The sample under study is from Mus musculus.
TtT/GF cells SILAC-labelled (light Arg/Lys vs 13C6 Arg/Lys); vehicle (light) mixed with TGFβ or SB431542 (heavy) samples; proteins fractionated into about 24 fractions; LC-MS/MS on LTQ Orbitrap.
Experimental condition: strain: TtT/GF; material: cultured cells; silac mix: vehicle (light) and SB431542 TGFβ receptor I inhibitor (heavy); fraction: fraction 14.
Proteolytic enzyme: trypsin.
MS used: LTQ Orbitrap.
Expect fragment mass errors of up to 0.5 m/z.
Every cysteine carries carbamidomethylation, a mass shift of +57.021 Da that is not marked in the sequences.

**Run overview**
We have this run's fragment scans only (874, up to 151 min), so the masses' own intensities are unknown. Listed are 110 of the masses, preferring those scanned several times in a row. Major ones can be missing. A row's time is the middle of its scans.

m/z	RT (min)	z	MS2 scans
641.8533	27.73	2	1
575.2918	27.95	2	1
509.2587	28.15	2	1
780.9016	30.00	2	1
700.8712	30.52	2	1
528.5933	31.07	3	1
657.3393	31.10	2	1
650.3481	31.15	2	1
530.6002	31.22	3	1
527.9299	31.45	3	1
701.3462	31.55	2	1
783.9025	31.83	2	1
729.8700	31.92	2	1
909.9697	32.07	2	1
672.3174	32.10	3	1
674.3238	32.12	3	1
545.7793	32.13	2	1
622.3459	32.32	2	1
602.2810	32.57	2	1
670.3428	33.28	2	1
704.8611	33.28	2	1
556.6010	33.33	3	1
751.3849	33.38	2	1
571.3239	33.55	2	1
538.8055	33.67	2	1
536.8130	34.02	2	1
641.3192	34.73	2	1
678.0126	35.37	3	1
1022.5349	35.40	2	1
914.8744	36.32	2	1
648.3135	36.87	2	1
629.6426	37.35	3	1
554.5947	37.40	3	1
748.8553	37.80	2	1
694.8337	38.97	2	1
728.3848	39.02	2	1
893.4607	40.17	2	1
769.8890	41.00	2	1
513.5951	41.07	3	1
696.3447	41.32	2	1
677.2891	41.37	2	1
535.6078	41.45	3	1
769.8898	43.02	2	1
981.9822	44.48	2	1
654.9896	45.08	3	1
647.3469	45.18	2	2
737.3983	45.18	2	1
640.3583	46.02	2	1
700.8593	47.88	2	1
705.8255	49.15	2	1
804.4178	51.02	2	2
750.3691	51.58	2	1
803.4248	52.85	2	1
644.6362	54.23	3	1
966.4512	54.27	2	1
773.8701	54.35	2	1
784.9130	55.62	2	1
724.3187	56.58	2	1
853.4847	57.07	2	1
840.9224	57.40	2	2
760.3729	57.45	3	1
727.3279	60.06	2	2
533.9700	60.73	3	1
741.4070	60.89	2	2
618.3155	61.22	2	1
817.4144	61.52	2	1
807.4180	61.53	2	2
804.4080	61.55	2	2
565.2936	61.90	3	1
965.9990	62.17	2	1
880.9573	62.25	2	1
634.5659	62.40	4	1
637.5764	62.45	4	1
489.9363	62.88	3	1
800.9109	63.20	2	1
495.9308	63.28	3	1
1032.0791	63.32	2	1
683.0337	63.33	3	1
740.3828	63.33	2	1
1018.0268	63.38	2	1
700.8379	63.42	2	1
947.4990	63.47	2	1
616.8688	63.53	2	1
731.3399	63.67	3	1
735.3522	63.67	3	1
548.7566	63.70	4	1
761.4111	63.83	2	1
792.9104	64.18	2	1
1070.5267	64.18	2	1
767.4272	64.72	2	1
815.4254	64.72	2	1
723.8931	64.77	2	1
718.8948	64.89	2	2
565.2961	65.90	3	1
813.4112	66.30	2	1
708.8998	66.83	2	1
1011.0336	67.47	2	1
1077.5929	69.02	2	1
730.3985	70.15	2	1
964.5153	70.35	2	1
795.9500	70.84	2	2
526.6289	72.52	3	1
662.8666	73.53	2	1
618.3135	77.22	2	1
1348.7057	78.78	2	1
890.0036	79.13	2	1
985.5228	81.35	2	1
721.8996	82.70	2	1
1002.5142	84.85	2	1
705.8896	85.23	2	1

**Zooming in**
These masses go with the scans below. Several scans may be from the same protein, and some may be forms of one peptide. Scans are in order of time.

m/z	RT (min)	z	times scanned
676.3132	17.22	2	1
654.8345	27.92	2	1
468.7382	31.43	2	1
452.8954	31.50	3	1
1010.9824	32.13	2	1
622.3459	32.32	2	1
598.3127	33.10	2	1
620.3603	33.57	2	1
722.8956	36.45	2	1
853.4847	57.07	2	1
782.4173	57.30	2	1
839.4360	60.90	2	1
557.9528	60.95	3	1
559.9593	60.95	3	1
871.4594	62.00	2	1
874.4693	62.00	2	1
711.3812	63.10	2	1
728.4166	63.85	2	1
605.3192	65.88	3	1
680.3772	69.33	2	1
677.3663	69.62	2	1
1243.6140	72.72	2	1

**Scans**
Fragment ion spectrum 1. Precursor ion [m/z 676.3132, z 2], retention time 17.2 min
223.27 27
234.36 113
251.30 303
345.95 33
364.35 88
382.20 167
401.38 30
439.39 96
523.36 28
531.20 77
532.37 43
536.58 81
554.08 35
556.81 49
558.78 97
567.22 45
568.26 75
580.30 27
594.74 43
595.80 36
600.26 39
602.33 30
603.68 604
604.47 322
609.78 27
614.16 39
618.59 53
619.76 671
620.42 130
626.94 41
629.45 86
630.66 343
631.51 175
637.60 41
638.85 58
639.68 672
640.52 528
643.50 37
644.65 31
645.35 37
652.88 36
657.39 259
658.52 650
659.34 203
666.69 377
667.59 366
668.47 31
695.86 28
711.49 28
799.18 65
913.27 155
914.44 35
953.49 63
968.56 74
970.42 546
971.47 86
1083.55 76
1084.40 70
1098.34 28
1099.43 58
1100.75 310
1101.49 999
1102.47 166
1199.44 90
Suggested sequence: IHMGNCAENTAK[Label:13C(6)] (0.99)
What each peak is: y(10) 1101.49; y(6) 639.68; y(11)++ 619.76; y(9) 970.42; b(2) 251.30; b(3) 382.20; y(10) isotope 1102.47; b(8) or y(8) 913.27; y(4) or b(4) 439.39; b(11) 1199.44; b(3)-H2O 364.35; y(9) isotope 971.47; y(10)-H2O 1083.55; y(5) 568.26; y(9)-NH3 953.49; a(2) 223.27

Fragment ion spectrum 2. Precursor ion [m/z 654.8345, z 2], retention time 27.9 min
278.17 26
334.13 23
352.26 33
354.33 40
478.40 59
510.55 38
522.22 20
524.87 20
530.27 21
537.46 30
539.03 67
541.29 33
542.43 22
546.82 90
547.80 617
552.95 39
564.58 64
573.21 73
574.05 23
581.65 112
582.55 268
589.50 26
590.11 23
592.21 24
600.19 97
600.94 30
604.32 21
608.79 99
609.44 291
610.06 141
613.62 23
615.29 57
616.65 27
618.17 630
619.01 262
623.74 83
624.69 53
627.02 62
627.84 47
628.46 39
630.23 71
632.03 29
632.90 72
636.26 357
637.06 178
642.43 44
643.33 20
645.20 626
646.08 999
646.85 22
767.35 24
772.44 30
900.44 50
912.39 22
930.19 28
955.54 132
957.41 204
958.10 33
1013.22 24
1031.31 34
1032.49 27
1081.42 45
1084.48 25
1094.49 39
Suggested sequence: TLHGQETYTPR[Label:13C(6)] (0.99)
What each peak is: prec-H2O++ 646.08; y(9)++ 547.80; y(8) 957.41; y(7) 900.44; y(9) 1094.49; b(3) 352.26; b(5) 537.46; y(6) 772.44; y(2) 278.17; b(7) 767.35; b(3)-H2O 334.13; b(8)-H2O 912.39

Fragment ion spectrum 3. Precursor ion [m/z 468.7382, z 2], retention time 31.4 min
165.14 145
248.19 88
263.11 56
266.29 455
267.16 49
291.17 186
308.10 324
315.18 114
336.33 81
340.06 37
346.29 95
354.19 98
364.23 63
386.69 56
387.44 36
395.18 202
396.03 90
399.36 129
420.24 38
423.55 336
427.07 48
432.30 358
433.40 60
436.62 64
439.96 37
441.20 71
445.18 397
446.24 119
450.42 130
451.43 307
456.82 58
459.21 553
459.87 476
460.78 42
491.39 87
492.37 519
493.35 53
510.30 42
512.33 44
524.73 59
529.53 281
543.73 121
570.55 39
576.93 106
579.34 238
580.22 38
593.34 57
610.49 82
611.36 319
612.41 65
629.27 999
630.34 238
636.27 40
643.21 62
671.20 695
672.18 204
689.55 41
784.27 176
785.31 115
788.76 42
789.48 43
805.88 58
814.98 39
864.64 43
Suggested sequence: FCHPELK[Label:13C(6)] (0.99)
What each peak is: y(5) 629.27; b(5) 671.20; y(4) 492.37; prec-H2O++ 459.87; y(2) 266.29; b(3) 445.18; b(2) 308.10; y(5) isotope 630.34; b(5) isotope 672.18; y(3) 395.18; b(6) 784.27; b(3) isotope 446.24; b(6) isotope 785.31; y(5)++ 315.18; y(2)-H2O 248.19; b(5)++ 336.33; a(5) 643.21; y(4) isotope 493.35; b(3)-H2O 427.07; y(6) 789.48

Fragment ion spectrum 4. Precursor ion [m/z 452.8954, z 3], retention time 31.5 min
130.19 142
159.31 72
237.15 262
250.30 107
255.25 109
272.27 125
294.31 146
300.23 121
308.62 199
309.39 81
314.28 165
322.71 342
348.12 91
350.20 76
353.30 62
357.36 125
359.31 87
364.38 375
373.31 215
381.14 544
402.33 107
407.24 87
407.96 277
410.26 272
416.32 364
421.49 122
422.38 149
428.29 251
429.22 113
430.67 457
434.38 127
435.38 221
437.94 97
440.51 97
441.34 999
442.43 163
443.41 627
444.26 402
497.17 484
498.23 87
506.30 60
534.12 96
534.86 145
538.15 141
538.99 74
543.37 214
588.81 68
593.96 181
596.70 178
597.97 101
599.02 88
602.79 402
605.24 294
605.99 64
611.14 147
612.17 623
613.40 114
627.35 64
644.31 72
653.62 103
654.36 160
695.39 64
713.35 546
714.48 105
Suggested sequence: K[Label:13C(6)]HWWTDSGAEK[Label:13C(6)] (0.99)
What each peak is: y(6) or y(10)++ 612.17; y(7) 713.35; y(5) 497.17; b(6)++ 430.67; b(10)++ 602.79; b(5)-H2O++ 364.38; b(4)++ 322.71; y(4) 410.26; b(5)++ 373.31; y(9)++ 543.37; b(9)++ 538.15; y(7)++ 357.36; b(2) 272.27; y(7) isotope 714.48; y(5) isotope 498.23; b(4) 644.31; y(7)-H2O 695.39; b(4)-NH3 627.35; y(3) 353.30

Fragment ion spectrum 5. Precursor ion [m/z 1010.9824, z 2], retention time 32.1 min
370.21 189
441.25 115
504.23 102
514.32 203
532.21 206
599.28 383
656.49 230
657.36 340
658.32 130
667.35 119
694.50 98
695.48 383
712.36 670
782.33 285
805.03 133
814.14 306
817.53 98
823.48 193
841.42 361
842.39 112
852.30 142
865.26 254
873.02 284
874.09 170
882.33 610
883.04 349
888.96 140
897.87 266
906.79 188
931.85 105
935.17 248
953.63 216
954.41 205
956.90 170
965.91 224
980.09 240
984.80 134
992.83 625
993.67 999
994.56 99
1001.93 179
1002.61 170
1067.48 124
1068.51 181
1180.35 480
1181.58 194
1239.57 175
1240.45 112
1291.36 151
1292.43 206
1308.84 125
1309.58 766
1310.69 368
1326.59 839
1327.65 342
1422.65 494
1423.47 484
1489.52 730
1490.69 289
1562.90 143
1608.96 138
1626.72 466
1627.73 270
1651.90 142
Suggested sequence: TGVHHYSGNNIELGTACGK[Label:13C(6)] (0.99)
What each peak is: y(13) 1326.59; b(12) 1309.58; y(14) 1489.52; y(7) 712.36; y(16)++ 882.33; b(13) 1422.65; b(13) isotope 1423.47; y(15) 1626.72; y(6) 599.28; b(6) 695.48; b(12) isotope 1310.69; y(8) 841.42; y(13) isotope 1327.65; y(15)++ 814.14; y(14) isotope 1490.69; b(7) 782.33; y(15) isotope 1627.73; b(5) 532.21; b(5)-H2O 514.32; y(8)-H2O 823.48; y(3) 370.21; y(10) 1068.51; prec-H2O++ 1001.93; y(12) 1239.57; b(16) 1651.90; y(15)-H2O++ 805.03; b(10) 1067.48; a(6) 667.35; y(4) 441.25; y(12) isotope 1240.45; y(8) isotope 842.39; y(17)++ 931.85; a(5) 504.23

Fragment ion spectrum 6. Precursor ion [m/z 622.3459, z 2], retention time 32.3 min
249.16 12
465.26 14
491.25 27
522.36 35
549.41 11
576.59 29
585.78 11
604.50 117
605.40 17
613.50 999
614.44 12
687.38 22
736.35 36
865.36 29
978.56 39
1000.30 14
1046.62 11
Suggested sequence: QHLEITGGQVR[Label:13C(6)] (0.99)
What each peak is: prec-H2O++ 613.50; b(5)-NH3 604.50; y(9) 978.56; y(7) 736.35; y(5) 522.36; y(8) 865.36; b(4)-NH3 491.25; y(4) 465.26; b(2)-NH3 249.16

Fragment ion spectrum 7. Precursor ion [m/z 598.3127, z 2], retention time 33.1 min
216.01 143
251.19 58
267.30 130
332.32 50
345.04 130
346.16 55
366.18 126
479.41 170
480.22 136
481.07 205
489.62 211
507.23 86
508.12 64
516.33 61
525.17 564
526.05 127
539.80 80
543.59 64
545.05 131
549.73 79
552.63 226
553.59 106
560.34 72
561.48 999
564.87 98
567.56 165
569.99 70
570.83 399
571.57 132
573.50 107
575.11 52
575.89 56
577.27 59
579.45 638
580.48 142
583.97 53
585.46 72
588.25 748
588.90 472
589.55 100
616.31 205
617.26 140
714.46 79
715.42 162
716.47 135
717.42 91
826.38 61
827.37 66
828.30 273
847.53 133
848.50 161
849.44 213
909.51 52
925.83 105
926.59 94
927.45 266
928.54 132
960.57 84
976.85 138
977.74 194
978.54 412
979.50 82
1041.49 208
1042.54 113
Suggested sequence: HLETHNPVSR[Label:13C(6)] (0.40) / another sequence or form (0.60)
What each peak is: prec-H2O++ 588.90; y(8)-H2O 927.45; y(9)-NH3 1041.49; b(4) 481.07; y(6) 715.42; y(9)-NH3 isotope 1042.54; b(6)-H2O 714.46; y(5)-H2O 560.34

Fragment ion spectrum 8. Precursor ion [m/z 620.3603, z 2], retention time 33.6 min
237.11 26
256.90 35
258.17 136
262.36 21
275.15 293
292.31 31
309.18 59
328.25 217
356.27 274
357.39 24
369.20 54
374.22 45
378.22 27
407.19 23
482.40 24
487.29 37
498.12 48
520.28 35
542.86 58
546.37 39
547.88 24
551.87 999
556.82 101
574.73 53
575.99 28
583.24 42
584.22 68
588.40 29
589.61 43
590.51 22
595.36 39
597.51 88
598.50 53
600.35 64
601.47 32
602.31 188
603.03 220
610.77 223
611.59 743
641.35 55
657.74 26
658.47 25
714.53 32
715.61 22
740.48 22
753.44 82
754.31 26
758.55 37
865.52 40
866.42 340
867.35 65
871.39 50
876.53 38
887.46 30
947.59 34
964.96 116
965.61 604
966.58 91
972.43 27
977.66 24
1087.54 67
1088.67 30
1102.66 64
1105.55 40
Suggested sequence: HHVLGTIITDK[Label:13C(6)] (0.99)
What each peak is: y(10)++ 551.87; prec-H2O++ 611.59; y(9) 965.61; y(8) 866.42; b(2) 275.15; b(3)-H2O 356.27; y(9) isotope 966.58; y(7) 753.44; b(10) 1087.54; y(8) isotope 867.35; y(10) 1102.66; y(3) 369.20; b(3) 374.22; y(5) 595.36; b(4) 487.29; b(7) 758.55; y(9)-H2O 947.59; b(10) isotope 1088.67; y(7) isotope 754.31; y(4) 482.40; b(3)-H2O isotope 357.39; b(7)-H2O 740.48

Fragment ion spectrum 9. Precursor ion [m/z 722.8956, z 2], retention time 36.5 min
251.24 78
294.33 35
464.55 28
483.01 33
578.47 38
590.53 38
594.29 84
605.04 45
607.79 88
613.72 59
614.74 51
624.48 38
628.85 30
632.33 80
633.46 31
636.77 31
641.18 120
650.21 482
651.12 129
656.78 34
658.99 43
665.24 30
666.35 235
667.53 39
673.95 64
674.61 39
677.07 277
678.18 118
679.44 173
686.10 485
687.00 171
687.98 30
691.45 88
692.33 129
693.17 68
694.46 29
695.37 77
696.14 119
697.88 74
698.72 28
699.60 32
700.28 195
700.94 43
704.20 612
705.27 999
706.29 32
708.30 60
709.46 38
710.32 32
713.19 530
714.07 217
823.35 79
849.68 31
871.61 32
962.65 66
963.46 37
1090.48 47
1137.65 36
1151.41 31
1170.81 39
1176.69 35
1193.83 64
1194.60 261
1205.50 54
Suggested sequence: LHGTAQQLLQDSK[Label:13C(6)] (0.99)
What each peak is: y(11) 1194.60; y(12)++ 666.35; y(6)-NH3 692.33; y(6)-H2O 691.45; b(2) 251.24; y(6)-NH3 isotope 693.17; b(9) 962.65; b(11) 1205.50; b(10) 1090.48; b(9) isotope 963.46; y(10) 1137.65; y(11)-H2O 1176.69

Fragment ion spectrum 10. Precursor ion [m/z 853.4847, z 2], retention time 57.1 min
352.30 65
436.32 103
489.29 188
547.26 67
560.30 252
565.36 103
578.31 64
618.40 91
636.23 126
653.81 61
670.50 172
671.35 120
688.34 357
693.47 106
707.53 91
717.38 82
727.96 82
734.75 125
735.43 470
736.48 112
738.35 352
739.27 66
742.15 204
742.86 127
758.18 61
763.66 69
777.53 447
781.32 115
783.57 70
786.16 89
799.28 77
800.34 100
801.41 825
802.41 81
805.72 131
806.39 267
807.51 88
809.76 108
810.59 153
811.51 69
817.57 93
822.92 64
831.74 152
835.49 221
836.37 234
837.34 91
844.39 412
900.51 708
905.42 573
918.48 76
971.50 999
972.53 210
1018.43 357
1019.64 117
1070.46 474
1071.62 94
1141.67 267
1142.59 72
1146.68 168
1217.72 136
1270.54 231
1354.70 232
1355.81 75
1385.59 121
Suggested sequence: SK[Label:13C(6)]VDEAVAVLQAHQAK[Label:13C(6)] (0.99)
What each peak is: y(9) 971.50; y(7) 801.41; y(8) 900.51; b(9) 905.42; y(10) 1070.46; b(7) 735.43; b(15)++ 777.53; prec-H2O++ 844.39; y(6) 688.34; b(10) 1018.43; y(11) 1141.67; b(8) 806.39; y(5) 560.30; b(13) 1354.70; y(12) 1270.54; y(9) isotope 972.53; y(4) 489.29; b(11) 1146.68; b(12) 1217.72; y(14)++ 742.86; b(6) 636.23; y(13) 1385.59; b(7) isotope 736.48; y(13)++ 693.47; b(4) 436.32; b(5) 565.36; y(10) isotope 1071.62; b(6)-H2O 618.40; b(8) isotope 807.51; b(7)-H2O 717.38; y(7) isotope 802.41; b(13) isotope 1355.81; y(11) isotope 1142.59; b(5)-H2O 547.26; y(3) 352.30

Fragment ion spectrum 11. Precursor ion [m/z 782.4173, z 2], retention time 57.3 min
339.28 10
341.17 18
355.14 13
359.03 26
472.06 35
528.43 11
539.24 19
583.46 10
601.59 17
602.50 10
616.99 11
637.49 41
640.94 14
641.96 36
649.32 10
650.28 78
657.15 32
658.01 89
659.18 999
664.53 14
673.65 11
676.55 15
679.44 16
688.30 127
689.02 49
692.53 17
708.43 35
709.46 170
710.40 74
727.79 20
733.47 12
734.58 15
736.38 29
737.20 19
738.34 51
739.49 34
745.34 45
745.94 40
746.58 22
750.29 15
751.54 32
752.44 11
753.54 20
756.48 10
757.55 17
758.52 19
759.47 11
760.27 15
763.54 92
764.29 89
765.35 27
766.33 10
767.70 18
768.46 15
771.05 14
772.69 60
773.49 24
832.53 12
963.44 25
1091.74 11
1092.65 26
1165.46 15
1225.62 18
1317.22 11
Suggested sequence: FVPQEMGVHTVSVK[Label:13C(6)] (0.99)
What each peak is: y(12)++ 659.18; y(12)-H2O++ 650.28; b(4) 472.06; y(10) 1092.65; y(9) 963.44

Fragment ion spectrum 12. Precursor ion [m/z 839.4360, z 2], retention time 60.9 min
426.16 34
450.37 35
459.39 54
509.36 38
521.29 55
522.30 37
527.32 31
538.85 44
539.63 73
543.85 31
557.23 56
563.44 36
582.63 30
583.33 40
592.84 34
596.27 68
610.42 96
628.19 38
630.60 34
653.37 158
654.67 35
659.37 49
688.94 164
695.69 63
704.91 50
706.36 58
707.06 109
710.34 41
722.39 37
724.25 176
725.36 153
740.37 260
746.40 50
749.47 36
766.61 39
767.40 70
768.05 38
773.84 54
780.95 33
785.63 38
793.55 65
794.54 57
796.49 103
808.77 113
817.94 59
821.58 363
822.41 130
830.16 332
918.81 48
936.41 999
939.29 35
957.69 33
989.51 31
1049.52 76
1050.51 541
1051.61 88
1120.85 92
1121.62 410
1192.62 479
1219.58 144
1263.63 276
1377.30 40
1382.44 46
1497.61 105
Suggested sequence: TSILAAANPVSGHYDR[Label:13C(6)] (0.99)
What each peak is: y(8) 936.41; y(9) 1050.51; y(11) 1192.62; y(10) 1121.62; prec-H2O++ 830.16; y(12) 1263.63; y(6) 740.37; y(13)++ 688.94; y(5) 653.37; b(13) 1219.58; b(15) 1497.61; b(7)-H2O or b(13)++ 610.42; y(9) isotope 1051.61; y(4) 596.27; b(6) 557.23; y(3) 459.39; y(6)-H2O 722.39

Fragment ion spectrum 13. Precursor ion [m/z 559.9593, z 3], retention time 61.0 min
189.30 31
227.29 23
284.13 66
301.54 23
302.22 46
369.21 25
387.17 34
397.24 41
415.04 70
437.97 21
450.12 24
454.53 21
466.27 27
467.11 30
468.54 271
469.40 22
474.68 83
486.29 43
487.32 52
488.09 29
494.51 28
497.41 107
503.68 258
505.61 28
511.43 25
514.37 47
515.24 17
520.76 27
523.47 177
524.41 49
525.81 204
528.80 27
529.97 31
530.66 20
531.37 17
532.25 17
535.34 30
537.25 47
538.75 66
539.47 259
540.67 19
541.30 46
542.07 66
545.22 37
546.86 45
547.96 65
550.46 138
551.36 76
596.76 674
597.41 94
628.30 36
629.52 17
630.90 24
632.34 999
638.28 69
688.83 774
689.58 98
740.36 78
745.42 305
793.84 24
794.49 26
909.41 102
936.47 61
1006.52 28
Same neutral mass as scan 12, in a different charge state and at about the same time. Recurring here: scan 12's y(6), y(8) and y(13)++.
Suggested sequence: TSILAAANPVSGHYDR[Label:13C(6)] (0.99)
What each peak is: y(12)++ 632.34; y(13)++ 688.83; y(11)++ 596.76; y(14)++ 745.42; b(6)-H2O 539.47; y(9)++ 525.81; y(14)+++ 497.41; y(6) 740.36; b(3)-H2O 284.13; y(8) 936.47; b(3) 302.22; b(5) 486.29; b(4)-H2O 397.24; b(7) 628.30; b(2) 189.30

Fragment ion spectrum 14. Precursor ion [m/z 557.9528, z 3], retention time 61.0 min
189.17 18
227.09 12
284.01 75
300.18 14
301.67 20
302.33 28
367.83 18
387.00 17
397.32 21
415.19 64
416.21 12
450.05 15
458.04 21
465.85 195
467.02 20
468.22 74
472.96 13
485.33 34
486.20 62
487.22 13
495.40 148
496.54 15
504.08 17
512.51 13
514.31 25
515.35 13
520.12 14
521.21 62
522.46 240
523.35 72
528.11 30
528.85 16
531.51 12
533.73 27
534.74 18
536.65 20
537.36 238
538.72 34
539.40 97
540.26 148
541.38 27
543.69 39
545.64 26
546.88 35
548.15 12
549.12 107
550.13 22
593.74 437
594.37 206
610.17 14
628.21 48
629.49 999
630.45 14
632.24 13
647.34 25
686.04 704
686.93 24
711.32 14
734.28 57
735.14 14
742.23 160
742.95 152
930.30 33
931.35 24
Compared with scan 13, the neutral mass is about 6.02 Da lighter. The peaks in common include scan 13's b(5) and b(7). Shifted by that mass, divided by the ion's charge: scan 13's y(6) to 734.28, y(8) to 930.30, y(9)++ to 522.46, y(11)++ to 593.74, y(12)++ to 629.49.
Suggested sequence: TSILAAANPVSGHYDR (0.99)
What each peak is: y(12)++ 629.49; y(13)++ 686.04; y(11)++ 593.74; y(9)++ 522.46; y(8)++ 465.85; y(14)++ or b(8) 742.23; b(6)-NH3 540.26; y(14)+++ 495.40; y(10)-H2O++ 549.12; b(3)-H2O 284.01; b(5)-H2O 468.22; b(4) 415.19; b(5) 486.20; y(6) 734.28; b(7) 628.21; y(8) 930.30; b(6)-NH3 isotope 541.38; y(5) 647.34; y(8) isotope 931.35; y(6) isotope 735.14; b(5) isotope 487.22; b(4) isotope 416.21

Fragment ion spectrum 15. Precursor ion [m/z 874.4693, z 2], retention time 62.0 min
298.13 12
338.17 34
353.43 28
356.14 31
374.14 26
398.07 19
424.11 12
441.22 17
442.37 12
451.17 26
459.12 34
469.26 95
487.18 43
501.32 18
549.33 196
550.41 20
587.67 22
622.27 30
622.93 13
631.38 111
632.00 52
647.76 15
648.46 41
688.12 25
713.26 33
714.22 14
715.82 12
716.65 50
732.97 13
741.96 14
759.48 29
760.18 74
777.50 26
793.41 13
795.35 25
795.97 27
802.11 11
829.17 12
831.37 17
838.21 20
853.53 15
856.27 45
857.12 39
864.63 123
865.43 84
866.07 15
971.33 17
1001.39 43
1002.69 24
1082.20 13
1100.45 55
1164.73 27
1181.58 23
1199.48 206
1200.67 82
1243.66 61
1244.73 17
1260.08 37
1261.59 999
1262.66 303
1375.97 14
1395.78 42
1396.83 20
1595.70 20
Suggested sequence: SAASGIPYHSEVPVSLK[Label:13C(6)] (0.99)
What each peak is: y(11) 1261.59; y(11) isotope 1262.66; b(12) 1199.48; y(5) 549.33; y(8) 864.63; y(6)-NH3 or y(11)++ 631.38; b(6)-H2O 469.26; b(12) isotope 1200.67; y(11)-H2O 1243.66; b(11) 1100.45; y(13)++ 716.65; b(6) 487.18; y(9) 1001.39; b(14) 1395.78; y(6) 648.46; a(6) 459.12; b(5)-H2O 356.14; y(7)-H2O 759.48; y(3) 353.43; y(10) 1164.73; b(5) 374.14; y(7) 777.50; y(12)++ 688.12; y(15)++ 795.35; b(12)-H2O 1181.58; b(14) isotope 1396.83; y(5) isotope 550.41

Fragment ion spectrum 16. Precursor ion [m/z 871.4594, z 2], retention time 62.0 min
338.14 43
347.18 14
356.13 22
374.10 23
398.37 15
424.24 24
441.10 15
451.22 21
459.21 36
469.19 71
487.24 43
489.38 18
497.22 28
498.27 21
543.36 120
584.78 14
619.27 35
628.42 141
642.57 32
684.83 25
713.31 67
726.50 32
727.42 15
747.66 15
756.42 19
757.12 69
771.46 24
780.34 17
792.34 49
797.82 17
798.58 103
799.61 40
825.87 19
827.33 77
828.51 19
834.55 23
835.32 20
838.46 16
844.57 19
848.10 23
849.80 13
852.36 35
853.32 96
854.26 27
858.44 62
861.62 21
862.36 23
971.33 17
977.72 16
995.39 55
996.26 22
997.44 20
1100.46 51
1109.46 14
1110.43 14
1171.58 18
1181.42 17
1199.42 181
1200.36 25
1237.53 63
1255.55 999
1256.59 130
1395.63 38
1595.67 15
Relative to scan 15, this peptide measures about 6.02 Da lighter. The peaks in common include scan 15's b(5), b(6), b(11), b(12) and b(14). Shifted by that mass: scan 15's y(3) to 347.18, y(5) to 543.36, y(6) to 642.57, y(7) to 771.46, y(8) to 858.44.
Suggested sequence: SAASGIPYHSEVPVSLK (0.99)
What each peak is: y(11) 1255.55; b(12) 1199.42; y(11)++ 628.42; y(11) isotope 1256.59; y(5) 543.36; b(16)++ 798.58; b(6)-H2O 469.19; y(14)++ 757.12; y(13)++ 713.31; y(11)-H2O 1237.53; y(8) 858.44; y(9) 995.39; b(11) 1100.46; y(15)++ 792.34; b(6) 487.24; b(14) 1395.63; a(6) 459.21; y(6) 642.57; b(12) isotope 1200.36; y(12)++ 684.83; y(7) 771.46; prec-H2O++ 862.36; b(5) 374.10; y(9) isotope 996.26; b(5)-H2O 356.13; y(3) 347.18

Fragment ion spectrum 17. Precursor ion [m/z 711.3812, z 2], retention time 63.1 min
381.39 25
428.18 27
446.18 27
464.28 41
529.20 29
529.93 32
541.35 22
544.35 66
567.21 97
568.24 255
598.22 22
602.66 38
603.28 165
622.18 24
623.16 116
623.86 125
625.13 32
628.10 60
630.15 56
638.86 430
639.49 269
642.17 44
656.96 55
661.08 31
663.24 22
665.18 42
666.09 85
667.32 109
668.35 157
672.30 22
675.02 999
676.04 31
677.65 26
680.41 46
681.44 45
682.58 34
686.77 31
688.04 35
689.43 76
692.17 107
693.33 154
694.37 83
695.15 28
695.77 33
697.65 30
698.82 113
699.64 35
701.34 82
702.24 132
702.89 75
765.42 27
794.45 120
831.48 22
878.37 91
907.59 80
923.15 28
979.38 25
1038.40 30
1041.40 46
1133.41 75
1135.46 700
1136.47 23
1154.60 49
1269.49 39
Suggested sequence: TGQPMIHIYLDK[Label:13C(6)] (0.99)
What each peak is: y(9) 1135.46; y(5)-H2O 639.49; y(9)++ 568.24; prec-H2O++ 702.24; y(6) 794.45; b(8) 878.37; y(7) 907.59; y(4) 544.35; b(10) 1154.60; b(9) 1041.40; b(11) 1269.49; b(7) 765.42; y(3) 381.39

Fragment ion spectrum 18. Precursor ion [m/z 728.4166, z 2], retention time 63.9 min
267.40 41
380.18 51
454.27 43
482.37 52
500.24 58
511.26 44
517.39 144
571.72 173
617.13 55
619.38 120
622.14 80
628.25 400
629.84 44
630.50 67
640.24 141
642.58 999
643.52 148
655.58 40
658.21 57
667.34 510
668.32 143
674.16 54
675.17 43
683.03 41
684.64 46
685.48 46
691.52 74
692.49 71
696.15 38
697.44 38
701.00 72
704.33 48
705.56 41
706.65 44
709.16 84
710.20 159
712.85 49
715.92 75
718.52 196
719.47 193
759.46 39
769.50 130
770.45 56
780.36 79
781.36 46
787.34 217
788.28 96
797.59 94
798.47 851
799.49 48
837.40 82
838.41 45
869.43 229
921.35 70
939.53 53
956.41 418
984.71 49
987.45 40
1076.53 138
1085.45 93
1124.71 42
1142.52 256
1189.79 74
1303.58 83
Suggested sequence: SLLGESAPALHLNK[Label:13C(6)] (0.99)
What each peak is: y(7) 798.47; y(9) 956.41; y(12)++ 628.25; y(11) 1142.52; y(8) 869.43; y(11)++ 571.72; y(4) 517.39; b(7)-H2O 640.24; b(11) 1076.53; y(12)-H2O++ 619.38; y(10) 1085.45; b(13) 1303.58; y(7)-H2O 780.36; b(10)-H2O 921.35; y(5) 630.50; b(7) 658.21; b(5)-H2O 482.37; y(3) 380.18; y(7) isotope 799.49

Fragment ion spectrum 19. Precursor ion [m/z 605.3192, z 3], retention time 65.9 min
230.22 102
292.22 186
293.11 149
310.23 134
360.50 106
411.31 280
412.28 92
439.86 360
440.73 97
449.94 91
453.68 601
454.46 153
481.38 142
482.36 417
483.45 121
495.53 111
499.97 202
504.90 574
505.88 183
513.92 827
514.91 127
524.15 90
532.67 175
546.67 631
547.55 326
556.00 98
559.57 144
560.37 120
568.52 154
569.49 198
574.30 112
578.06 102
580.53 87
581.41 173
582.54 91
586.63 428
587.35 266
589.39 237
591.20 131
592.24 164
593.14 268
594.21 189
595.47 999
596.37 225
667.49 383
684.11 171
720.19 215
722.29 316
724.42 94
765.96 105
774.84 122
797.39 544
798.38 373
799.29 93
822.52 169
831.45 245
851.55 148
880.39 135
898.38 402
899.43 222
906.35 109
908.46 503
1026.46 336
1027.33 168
Suggested sequence: HFHALGGWGELQNTIK[Label:13C(6)] (0.99)
What each peak is: b(10)++ 546.67; b(8)++ 453.68; y(8) 908.46; b(9)++ 482.36; b(12)++ 667.49; y(6) 722.29; b(15)++ 831.45; b(7) 720.19; y(5)-NH3 592.24; y(7) 851.55; y(4) 481.38; y(5)-H2O 591.20; b(14)++ 774.84; b(8) 906.35; b(13)++ 724.42

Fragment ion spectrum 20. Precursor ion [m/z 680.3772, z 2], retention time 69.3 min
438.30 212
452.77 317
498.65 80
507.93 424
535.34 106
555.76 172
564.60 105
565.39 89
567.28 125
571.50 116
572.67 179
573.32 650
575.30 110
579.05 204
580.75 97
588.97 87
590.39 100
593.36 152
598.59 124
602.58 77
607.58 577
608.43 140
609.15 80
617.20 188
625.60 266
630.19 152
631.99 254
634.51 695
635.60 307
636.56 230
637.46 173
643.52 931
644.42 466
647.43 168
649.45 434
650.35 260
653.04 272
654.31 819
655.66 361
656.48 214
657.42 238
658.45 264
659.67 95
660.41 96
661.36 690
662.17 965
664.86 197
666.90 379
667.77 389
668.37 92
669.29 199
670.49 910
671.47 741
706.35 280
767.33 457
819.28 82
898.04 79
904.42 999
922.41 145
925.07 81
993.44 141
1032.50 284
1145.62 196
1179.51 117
Suggested sequence: TILQHLSEAWR[Label:13C(6)] (0.99)
What each peak is: y(7) 904.42; y(5) 654.31; y(9)++ 573.32; y(6) 767.33; y(7)++ 452.77; y(8) 1032.50; b(6) 706.35; y(3) or b(4)-H2O 438.30; y(9) 1145.62; b(5) 593.36; b(8) 922.41; b(9) 993.44; y(4) 567.28; b(10) 1179.51; b(5)-H2O 575.30

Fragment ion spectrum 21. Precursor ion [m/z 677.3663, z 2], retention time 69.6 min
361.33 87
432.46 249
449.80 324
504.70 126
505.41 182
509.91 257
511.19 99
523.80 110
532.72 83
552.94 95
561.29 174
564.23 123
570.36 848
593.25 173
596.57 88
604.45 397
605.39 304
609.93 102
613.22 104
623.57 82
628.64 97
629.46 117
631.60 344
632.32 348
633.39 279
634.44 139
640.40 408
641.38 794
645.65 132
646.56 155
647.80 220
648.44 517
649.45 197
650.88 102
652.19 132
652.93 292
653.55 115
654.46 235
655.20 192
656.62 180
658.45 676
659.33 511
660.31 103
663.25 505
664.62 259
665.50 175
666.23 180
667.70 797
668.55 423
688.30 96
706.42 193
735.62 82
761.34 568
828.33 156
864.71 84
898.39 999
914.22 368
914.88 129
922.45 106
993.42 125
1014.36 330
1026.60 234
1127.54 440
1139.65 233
Against scan 20, this peptide measures about 6.02 Da lighter. Recurring here: that scan's b(5), b(6), b(8) and b(9). Shifted by that mass, divided by the ion's charge: that scan's y(4) to 561.29, y(5) to 648.44, y(6) to 761.34, y(7) to 898.39, y(7)++ to 449.80.
Suggested sequence: TILQHLSEAWR (0.99)
What each peak is: y(7) 898.39; y(9)++ 570.36; y(6) 761.34; y(5) 648.44; y(7)++ 449.80; y(3) 432.46; y(8) 1026.60; y(9) 1139.65; y(5) isotope 649.45; b(6) 706.42; y(4) 561.29; b(5) 593.25; b(9) 993.42; b(8) 922.45; y(2) 361.33

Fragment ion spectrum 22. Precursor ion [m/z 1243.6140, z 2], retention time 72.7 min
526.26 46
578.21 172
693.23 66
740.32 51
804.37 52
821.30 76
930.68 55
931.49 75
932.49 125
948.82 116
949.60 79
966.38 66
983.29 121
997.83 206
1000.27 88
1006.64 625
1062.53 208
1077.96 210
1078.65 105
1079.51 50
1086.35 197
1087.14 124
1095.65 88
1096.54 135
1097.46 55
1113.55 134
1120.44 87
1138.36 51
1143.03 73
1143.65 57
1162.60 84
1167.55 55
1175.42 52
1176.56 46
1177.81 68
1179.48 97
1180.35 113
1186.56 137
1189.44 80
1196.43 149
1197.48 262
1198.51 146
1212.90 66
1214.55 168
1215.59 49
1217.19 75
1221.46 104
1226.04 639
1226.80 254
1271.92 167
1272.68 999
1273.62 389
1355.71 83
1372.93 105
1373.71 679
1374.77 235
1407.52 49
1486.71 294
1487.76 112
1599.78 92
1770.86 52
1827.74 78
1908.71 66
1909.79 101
Suggested sequence: NSLCPSGGNILTPLLQQDCHQK[Label:13C(6)] (0.99)
What each peak is: y(10) 1272.68; y(11) 1373.71; y(18)++ 1006.64; y(10) isotope 1273.62; y(12) 1486.71; b(12)-NH3 1197.48; y(11) isotope 1374.77; y(8) 1062.53; y(4) 578.21; b(12) 1214.55; b(12)-NH3 isotope 1198.51; a(12) or y(21)++ 1186.56; b(11)-NH3 1096.54; b(11) 1113.55; y(7)-NH3 932.49; b(10)-NH3 983.29; y(12) isotope 1487.76; y(13) 1599.78; y(11)-H2O 1355.71; y(6) 821.30; y(7)-H2O 931.49; y(20)++ 1143.03; y(5) 693.23; b(11)-NH3 isotope 1097.46; b(21)++ 1167.55; y(15) 1770.86; y(6)-NH3 804.37; b(12) isotope 1215.59

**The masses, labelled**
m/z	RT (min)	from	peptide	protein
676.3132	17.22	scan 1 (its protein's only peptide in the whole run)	IHMGNCAENTAK[Label:13C(6)]	Acat1 (rests on one peptide)
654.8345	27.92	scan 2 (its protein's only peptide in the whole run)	TLHGQETYTPR[Label:13C(6)]	Msto1 (rests on one peptide)
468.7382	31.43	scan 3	FCHPELK[Label:13C(6)]	Col3a1
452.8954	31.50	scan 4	K[Label:13C(6)]HWWTDSGAEK[Label:13C(6)]	Col3a1
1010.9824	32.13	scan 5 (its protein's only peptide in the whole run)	TGVHHYSGNNIELGTACGK[Label:13C(6)]	Rpl30 (rests on one peptide)
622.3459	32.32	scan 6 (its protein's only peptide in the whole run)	QHLEITGGQVR[Label:13C(6)]	Qars1 (rests on one peptide)
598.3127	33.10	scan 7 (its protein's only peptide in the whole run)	HLETHNPVSR[Label:13C(6)] (only a guess)	Lama5, if the peptide is right (rests on one peptide)
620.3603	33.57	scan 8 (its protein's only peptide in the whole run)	HHVLGTIITDK[Label:13C(6)]	Nomo1 (rests on one peptide)
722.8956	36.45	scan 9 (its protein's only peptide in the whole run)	LHGTAQQLLQDSK[Label:13C(6)]	Pkn2 (rests on one peptide)
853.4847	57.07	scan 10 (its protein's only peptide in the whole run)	SK[Label:13C(6)]VDEAVAVLQAHQAK[Label:13C(6)]	Pabpc1 (rests on one peptide)
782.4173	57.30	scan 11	FVPQEMGVHTVSVK[Label:13C(6)]	Flnb
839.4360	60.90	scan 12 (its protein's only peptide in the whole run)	TSILAAANPVSGHYDR[Label:13C(6)]	Mcm6 (rests on one peptide)
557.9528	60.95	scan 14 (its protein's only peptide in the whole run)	TSILAAANPVSGHYDR	Mcm6 (rests on one peptide)
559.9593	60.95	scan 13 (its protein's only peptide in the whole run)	TSILAAANPVSGHYDR[Label:13C(6)]	Mcm6 (rests on one peptide)
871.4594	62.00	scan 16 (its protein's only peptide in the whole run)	SAASGIPYHSEVPVSLK	Sptbn1 (rests on one peptide)
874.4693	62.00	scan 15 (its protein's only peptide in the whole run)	SAASGIPYHSEVPVSLK[Label:13C(6)]	Sptbn1 (rests on one peptide)
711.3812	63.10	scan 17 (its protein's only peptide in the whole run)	TGQPMIHIYLDK[Label:13C(6)]	Ewsr1 (rests on one peptide)
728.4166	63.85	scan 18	SLLGESAPALHLNK[Label:13C(6)]	Agfg1
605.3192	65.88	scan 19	HFHALGGWGELQNTIK[Label:13C(6)]	Lta4h
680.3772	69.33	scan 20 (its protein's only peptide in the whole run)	TILQHLSEAWR[Label:13C(6)]	Prpf8 (rests on one peptide)
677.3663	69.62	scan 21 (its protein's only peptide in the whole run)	TILQHLSEAWR	Prpf8 (rests on one peptide)
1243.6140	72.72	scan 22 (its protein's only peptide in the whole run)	NSLCPSGGNILTPLLQQDCHQK[Label:13C(6)]	Cd81 (rests on one peptide)

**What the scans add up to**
- Scans 3 and 4: 2 peptides of Collagen alpha-1(III) chain (Col3a1, P08121). These scans cover residues 1265-1271 and 1311-1321 of its 1464 residues.